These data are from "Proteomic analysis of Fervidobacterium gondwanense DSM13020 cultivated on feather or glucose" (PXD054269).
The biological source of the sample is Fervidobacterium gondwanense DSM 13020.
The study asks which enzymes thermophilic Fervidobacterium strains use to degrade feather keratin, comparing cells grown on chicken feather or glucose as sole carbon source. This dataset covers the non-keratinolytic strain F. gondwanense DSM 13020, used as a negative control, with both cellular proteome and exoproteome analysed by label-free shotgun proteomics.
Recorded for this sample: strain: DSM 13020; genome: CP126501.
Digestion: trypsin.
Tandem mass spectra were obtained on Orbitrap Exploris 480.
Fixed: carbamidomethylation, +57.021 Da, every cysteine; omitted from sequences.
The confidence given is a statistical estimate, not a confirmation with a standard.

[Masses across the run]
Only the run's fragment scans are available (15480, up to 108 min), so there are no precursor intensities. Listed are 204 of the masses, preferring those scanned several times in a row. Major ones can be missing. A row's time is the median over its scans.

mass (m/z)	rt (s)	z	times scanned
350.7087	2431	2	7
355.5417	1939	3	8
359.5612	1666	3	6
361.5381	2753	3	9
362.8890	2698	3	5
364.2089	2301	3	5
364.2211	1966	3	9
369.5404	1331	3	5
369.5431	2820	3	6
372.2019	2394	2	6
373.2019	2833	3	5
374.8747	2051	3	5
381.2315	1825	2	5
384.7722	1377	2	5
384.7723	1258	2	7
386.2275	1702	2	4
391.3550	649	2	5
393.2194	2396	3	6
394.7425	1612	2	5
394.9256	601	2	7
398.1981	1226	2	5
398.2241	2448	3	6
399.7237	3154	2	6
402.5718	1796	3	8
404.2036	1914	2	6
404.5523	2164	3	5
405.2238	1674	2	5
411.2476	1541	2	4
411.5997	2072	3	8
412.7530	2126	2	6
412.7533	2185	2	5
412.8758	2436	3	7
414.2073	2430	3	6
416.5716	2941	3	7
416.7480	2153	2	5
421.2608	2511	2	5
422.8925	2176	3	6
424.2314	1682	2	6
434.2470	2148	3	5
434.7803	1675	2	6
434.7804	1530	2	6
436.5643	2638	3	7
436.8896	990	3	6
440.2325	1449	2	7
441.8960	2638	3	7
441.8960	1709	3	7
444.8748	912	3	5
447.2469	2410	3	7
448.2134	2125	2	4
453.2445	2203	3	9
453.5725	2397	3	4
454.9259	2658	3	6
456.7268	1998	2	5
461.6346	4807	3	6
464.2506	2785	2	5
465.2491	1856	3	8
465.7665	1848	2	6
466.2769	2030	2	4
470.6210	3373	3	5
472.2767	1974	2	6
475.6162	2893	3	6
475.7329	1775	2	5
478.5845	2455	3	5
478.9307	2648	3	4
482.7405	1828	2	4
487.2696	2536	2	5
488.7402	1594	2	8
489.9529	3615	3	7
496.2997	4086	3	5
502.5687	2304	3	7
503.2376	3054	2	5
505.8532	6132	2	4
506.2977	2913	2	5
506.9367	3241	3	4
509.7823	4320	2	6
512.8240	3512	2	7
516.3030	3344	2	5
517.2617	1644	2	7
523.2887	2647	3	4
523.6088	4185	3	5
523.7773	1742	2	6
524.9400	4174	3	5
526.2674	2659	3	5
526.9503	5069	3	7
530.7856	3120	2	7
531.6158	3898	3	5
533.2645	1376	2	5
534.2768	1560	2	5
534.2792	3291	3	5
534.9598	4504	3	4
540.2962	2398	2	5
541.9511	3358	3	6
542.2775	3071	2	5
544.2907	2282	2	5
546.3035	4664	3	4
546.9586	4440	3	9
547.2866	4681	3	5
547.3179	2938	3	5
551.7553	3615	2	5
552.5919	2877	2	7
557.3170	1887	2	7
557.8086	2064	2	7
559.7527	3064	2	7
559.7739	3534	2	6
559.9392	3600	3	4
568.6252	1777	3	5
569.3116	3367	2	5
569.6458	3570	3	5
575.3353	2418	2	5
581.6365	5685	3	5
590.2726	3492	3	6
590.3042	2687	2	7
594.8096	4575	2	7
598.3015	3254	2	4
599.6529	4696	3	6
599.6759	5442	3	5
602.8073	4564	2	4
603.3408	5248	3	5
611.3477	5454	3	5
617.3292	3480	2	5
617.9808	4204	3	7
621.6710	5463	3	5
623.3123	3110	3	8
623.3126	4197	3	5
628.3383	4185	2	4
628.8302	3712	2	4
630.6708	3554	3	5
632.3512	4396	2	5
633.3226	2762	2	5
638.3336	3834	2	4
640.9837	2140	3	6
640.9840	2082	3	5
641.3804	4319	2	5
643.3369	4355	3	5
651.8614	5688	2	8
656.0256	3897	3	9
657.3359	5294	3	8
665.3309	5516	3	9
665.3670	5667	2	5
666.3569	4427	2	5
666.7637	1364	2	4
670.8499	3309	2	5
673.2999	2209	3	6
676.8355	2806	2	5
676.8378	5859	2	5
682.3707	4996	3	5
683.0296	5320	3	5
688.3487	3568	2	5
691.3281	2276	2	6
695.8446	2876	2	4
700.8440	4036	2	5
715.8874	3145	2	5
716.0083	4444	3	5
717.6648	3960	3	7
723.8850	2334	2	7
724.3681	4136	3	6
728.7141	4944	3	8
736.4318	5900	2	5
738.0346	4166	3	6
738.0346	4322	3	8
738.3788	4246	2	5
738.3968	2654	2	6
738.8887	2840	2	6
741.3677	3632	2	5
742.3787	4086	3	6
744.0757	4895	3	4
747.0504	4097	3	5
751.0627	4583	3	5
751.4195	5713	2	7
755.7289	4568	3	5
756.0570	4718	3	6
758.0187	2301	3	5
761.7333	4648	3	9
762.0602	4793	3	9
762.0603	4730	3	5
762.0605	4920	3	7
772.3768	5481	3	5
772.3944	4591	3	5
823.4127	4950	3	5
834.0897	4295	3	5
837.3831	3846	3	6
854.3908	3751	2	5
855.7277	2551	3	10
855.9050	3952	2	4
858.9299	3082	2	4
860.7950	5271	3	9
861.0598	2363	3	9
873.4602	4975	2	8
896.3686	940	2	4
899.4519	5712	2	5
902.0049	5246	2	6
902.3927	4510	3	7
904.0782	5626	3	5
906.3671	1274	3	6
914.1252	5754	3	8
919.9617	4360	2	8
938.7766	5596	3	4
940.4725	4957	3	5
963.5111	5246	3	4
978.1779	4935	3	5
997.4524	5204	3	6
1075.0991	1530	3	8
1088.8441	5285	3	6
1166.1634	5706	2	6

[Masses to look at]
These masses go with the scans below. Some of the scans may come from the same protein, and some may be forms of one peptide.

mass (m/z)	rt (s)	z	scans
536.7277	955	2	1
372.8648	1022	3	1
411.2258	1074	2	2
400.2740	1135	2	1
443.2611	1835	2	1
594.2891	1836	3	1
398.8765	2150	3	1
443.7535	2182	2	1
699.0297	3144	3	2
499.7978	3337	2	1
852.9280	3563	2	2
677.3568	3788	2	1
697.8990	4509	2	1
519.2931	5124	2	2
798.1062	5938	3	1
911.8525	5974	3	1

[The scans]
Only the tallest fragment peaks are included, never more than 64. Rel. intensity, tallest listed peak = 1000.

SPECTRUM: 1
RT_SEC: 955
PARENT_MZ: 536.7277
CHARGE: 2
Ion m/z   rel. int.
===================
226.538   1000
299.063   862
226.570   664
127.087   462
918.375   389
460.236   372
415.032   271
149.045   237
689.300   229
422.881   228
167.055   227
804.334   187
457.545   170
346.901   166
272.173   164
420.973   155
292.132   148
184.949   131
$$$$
Rank 1: GPNDNDMGPR (99%)
Source protein: Purine nucleoside phosphorylase (SAMN02745226_00681, A0A1M7SAX8)
Labelled peaks: 127.087 a2 | 272.173 y2 | 460.236 y4 | 689.300 y6 | 804.334 y7 | 918.375 y8

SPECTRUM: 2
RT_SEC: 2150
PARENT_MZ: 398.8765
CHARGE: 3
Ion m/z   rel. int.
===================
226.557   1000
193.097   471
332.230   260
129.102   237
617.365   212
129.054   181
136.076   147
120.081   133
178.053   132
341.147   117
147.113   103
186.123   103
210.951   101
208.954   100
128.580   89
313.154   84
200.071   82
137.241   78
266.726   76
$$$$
Rank 1: unknown

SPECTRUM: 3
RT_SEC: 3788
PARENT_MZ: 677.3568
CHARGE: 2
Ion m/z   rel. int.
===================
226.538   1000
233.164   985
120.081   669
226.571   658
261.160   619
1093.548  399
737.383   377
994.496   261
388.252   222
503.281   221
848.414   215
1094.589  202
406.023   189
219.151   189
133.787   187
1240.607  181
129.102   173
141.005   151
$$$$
Rank 1: IFVEQAYDLGAK (99%)
Source protein: Aminopeptidase (SAMN02745226_01579, A0A1M7T615)
Labelled peaks: 120.081 Imm-F | 129.102 y1-H2O | 233.164 a2 | 261.160 b2 | 388.252 y4 | 503.281 y5 | 737.383 y7 | 848.414 y8-NH3 | 994.496 y9 | 1093.548 y10 | 1240.607 y11

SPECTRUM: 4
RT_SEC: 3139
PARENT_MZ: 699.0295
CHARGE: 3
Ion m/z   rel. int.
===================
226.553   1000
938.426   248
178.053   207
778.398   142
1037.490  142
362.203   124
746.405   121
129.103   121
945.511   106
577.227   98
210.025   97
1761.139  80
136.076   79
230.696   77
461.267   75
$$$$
Rank 1: VYKELGPSALVCSTEVNTK (90%)
Source protein: Probable glycine dehydrogenase (decarboxylating) subunit 1 (gcvPA, A0A1M7SI17)
Labelled peaks: 129.103 y1-H2O | 136.076 Imm-Y | 362.203 y3 | 461.267 y4 | 778.398 y7 | 938.426 y8 | 945.511 b9 | 1037.490 y9

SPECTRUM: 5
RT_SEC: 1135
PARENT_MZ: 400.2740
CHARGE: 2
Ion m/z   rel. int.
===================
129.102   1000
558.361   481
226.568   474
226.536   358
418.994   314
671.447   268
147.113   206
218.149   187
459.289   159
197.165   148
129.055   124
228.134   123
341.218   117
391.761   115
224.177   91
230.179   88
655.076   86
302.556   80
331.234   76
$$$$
Rank 1: KLVGALAK (99%)
Source protein: Probable glycine dehydrogenase (decarboxylating) subunit 1 (gcvPA, A0A1M7SI17)
Labelled peaks: 129.102 y1-H2O | 147.113 y1 | 218.149 y2 | 224.177 b2-H2O | 228.134 internal VGA | 331.234 y3 | 341.218 internal LVGA | 391.761 precursor-NH3 2+ | 459.289 y5 | 558.361 y6 | 671.447 y7

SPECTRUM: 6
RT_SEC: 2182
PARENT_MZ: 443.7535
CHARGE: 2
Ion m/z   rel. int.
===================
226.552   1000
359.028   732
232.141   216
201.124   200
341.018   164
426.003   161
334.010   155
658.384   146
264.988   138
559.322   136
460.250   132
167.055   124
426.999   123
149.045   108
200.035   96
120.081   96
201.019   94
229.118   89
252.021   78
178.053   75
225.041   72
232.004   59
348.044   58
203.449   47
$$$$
Rank 1: EVVVLN[Deamidated]GR (98%)
Source protein: Purine nucleoside phosphorylase (SAMN02745226_00681, A0A1M7SAX8)
Labelled peaks: 201.124 a2 | 229.118 b2 | 232.141 y2 | 460.250 y4 | 559.322 y5 | 658.384 y6

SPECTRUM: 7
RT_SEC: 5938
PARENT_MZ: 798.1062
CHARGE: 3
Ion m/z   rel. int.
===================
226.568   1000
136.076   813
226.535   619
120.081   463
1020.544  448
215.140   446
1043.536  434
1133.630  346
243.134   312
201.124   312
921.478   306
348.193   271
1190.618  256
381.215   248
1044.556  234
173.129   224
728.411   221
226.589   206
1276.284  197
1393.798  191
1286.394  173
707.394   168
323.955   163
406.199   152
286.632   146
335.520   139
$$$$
Rank 1: no confident match

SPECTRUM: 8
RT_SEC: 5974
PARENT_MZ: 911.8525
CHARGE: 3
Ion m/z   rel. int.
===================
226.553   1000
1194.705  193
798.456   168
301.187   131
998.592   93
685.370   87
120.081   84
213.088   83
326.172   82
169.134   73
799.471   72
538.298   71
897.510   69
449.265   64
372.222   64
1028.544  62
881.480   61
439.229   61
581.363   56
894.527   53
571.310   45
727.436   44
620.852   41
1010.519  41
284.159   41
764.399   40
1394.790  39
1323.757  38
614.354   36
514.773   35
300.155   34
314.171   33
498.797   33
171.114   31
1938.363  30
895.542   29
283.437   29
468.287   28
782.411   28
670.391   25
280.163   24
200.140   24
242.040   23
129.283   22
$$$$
Rank 1: ETIPQNVVFIVVAEPVSLALLEAPGK (90%)
Source protein: Probable glycine dehydrogenase (decarboxylating) subunit 1 (gcvPA, A0A1M7SI17)
Labelled peaks: 120.081 Imm-F | 213.088 b2-H2O | 284.159 y3-NH3 | 300.155 internal VAE | 301.187 y3 | 314.171 internal LEA | 326.172 b3-H2O | 372.222 y4 | 439.229 internal PQNV | 538.298 internal PQNVV | 581.363 internal PVSLAL | 614.354 y6 | 685.370 internal PQNVVF | 727.436 y7 | 764.399 b7-H2O | 782.411 b7 | 881.480 b8 | 894.527 y9-NH3 | 998.592 y10 | 1010.519 b9-H2O | 1028.544 b9 | 1194.705 y12 | 1323.757 y13 | 1394.790 y14

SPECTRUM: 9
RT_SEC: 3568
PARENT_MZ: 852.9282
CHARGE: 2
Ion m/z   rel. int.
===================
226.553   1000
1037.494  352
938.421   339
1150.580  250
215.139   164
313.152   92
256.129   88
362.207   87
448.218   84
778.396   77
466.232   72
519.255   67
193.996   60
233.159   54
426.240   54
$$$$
Relative to scan 4, the neutral mass is about 390.22 Da lighter. Recurring here: scan 4's y3, y7, y8 and y9.
Rank 1: ELGPSALVCSTEVNTK (90%)
Source protein: Probable glycine dehydrogenase (decarboxylating) subunit 1 (gcvPA, A0A1M7SI17)
Labelled peaks: 215.139 a2 | 256.129 internal PSA | 313.152 internal GPSA | 362.207 y3 | 466.232 b5-H2O | 519.255 y9 2+ | 778.396 y7 | 938.421 y8 | 1037.494 y9 | 1150.580 y10

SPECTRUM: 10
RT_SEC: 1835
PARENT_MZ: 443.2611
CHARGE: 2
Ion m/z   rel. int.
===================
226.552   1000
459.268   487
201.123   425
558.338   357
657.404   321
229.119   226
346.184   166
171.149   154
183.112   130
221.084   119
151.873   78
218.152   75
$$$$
Against scan 6, this peptide measures about 0.98 Da lighter. Shared peaks include that scan's b2. Moved by the same mass: scan 6's y4 to 459.268, y5 to 558.338, y6 to 657.404.
Rank 1: EVVVLNGR (99%)
Source protein: Purine nucleoside phosphorylase (SAMN02745226_00681, A0A1M7SAX8)
Labelled peaks: 201.123 a2 | 229.119 b2 | 346.184 y3 | 459.268 y4 | 558.338 y5 | 657.404 y6

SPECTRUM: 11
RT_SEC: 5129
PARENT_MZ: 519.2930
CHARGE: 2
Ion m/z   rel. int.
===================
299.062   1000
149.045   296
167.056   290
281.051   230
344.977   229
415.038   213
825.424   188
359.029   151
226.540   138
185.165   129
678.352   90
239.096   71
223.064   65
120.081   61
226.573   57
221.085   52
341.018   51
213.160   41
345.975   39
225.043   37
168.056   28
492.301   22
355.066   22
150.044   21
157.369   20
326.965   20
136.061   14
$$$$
Rank 1: LVFGELFGR (90%)
Source protein: Purine nucleoside phosphorylase (SAMN02745226_00681, A0A1M7SAX8)
Labelled peaks: 120.081 Imm-F | 185.165 a2 | 213.160 b2 | 492.301 y4 | 678.352 y6 | 825.424 y7

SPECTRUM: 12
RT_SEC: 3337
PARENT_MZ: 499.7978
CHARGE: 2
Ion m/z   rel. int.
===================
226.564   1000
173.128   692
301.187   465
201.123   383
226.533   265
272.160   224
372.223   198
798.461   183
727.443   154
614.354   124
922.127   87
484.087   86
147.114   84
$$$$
Compared with scan 8, this peptide measures about 1734.95 Da lighter. The peaks in common include scan 8's y3, y4, y6 and y7.
Rank 1: SLALLEAPGK (99%)
Source protein: Probable glycine dehydrogenase (decarboxylating) subunit 1 (gcvPA, A0A1M7SI17)
Labelled peaks: 147.114 y1 | 173.128 a2 | 201.123 b2 | 272.160 b3 | 301.187 y3 | 372.223 y4 | 614.354 y6 | 727.443 y7 | 798.461 y8

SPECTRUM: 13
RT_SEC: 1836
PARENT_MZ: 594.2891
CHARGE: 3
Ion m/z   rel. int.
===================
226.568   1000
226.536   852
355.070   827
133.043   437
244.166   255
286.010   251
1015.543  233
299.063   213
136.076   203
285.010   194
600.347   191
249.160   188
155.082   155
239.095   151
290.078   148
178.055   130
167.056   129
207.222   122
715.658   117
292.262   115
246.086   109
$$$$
Rank 1: EACEYITSNINNKPK (60%)
Source protein: Purine nucleoside phosphorylase (SAMN02745226_00681, A0A1M7SAX8), if the peptide is right
Labelled peaks: 133.043 Imm-C(cam) | 136.076 Imm-Y | 244.166 y2 | 600.347 y5 | 1015.543 y9

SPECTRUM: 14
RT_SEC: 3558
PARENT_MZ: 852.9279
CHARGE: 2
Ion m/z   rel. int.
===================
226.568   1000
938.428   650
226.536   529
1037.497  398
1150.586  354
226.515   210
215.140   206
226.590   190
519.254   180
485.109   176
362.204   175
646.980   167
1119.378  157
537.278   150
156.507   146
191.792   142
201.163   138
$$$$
Same precursor as scan 9 and at about the same time. Recurring here: scan 9's y3, y8, y9, y9 2+ and y10.
Rank 1: ELGPSALVCSTEVNTK (90%)
Source protein: Probable glycine dehydrogenase (decarboxylating) subunit 1 (gcvPA, A0A1M7SI17)
Labelled peaks: 215.140 a2 | 362.204 y3 | 519.254 y9 2+ | 938.428 y8 | 1037.497 y9 | 1150.586 y10

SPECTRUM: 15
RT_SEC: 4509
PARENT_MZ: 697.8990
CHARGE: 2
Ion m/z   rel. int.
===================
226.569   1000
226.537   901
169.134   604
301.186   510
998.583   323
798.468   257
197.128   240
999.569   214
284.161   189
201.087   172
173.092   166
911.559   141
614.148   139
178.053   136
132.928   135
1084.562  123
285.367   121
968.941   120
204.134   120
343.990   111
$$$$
Rank 1: AEPVSLALLEAPGK (90%)
Source protein: Probable glycine dehydrogenase (decarboxylating) subunit 1 (gcvPA, A0A1M7SI17)
Labelled peaks: 173.092 a2 | 201.087 b2 | 204.134 y2 | 284.161 y3-NH3 | 301.186 y3 | 798.468 y8 | 911.559 y9 | 998.583 y10

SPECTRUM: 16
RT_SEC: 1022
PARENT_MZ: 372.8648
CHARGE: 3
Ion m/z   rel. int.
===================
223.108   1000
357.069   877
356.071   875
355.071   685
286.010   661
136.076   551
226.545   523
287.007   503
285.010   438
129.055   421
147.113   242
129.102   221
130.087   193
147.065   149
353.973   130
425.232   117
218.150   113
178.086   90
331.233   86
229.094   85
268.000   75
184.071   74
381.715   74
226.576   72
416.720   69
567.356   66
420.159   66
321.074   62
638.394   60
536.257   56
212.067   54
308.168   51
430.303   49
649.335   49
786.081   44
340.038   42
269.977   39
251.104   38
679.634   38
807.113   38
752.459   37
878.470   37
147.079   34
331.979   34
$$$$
Rank 1: SYNNAHVLAK (99%)
Source protein: Probable glycine dehydrogenase (decarboxylating) subunit 1 (gcvPA, A0A1M7SI17)
Labelled peaks: 129.102 y1-H2O | 130.087 y1-NH3 | 136.076 Imm-Y | 147.113 y1 | 218.150 y2 | 223.108 a2 | 251.104 b2 | 331.233 y3 | 425.232 y8-NH3 2+ | 430.303 y4 | 567.356 y5 | 638.394 y6

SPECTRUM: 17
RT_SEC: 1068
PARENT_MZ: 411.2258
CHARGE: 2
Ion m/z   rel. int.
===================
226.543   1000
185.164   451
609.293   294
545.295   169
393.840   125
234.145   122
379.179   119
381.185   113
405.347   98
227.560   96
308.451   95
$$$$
Rank 1: LVEVM[Oxidation]SK (98%)
Source protein: Probable glycine dehydrogenase (decarboxylating) subunit 1 (gcvPA, A0A1M7SI17)
Labelled peaks: 185.164 a2 | 234.145 y2 | 381.185 y3 | 545.295 y5-CH4SO | 609.293 y5

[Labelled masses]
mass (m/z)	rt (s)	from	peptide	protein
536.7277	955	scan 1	GPNDNDMGPR	Purine nucleoside phosphorylase (A0A1M7SAX8)
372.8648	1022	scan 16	SYNNAHVLAK	gcvPA
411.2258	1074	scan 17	LVEVM[Oxidation]SK	gcvPA
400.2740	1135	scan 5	KLVGALAK	gcvPA
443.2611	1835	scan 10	EVVVLNGR	Purine nucleoside phosphorylase (A0A1M7SAX8)
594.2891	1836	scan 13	EACEYITSNINNKPK (uncertain)	Purine nucleoside phosphorylase (A0A1M7SAX8), if the peptide is right
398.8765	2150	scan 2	unknown	-
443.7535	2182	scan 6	EVVVLN[Deamidated]GR	Purine nucleoside phosphorylase (A0A1M7SAX8)
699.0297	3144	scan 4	VYKELGPSALVCSTEVNTK	gcvPA
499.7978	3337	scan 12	SLALLEAPGK	gcvPA
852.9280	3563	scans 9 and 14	ELGPSALVCSTEVNTK	gcvPA
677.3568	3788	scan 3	IFVEQAYDLGAK	Aminopeptidase (A0A1M7T615)
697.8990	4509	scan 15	AEPVSLALLEAPGK	gcvPA
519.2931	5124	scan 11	LVFGELFGR	Purine nucleoside phosphorylase (A0A1M7SAX8)
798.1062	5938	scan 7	unknown	-
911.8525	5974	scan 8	ETIPQNVVFIVVAEPVSLALLEAPGK	gcvPA

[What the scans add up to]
- Scans 1, 6, 10 and 11: 3 peptides of Purine nucleoside phosphorylase (SAMN02745226_00681, A0A1M7SAX8). These scans cover residues 63-79 and 141-150 of its 265 residues. Scan 13 may belong here too.
- Scans 4, 5, 8, 9, 12, 14, 15, 16 and 17: 8 peptides of Probable glycine dehydrogenase (decarboxylating) subunit 1 (gcvPA, A0A1M7SI17). These scans cover residues 51-58, 225-250, 354-363, 411-429 and 435-441 of its 441 residues.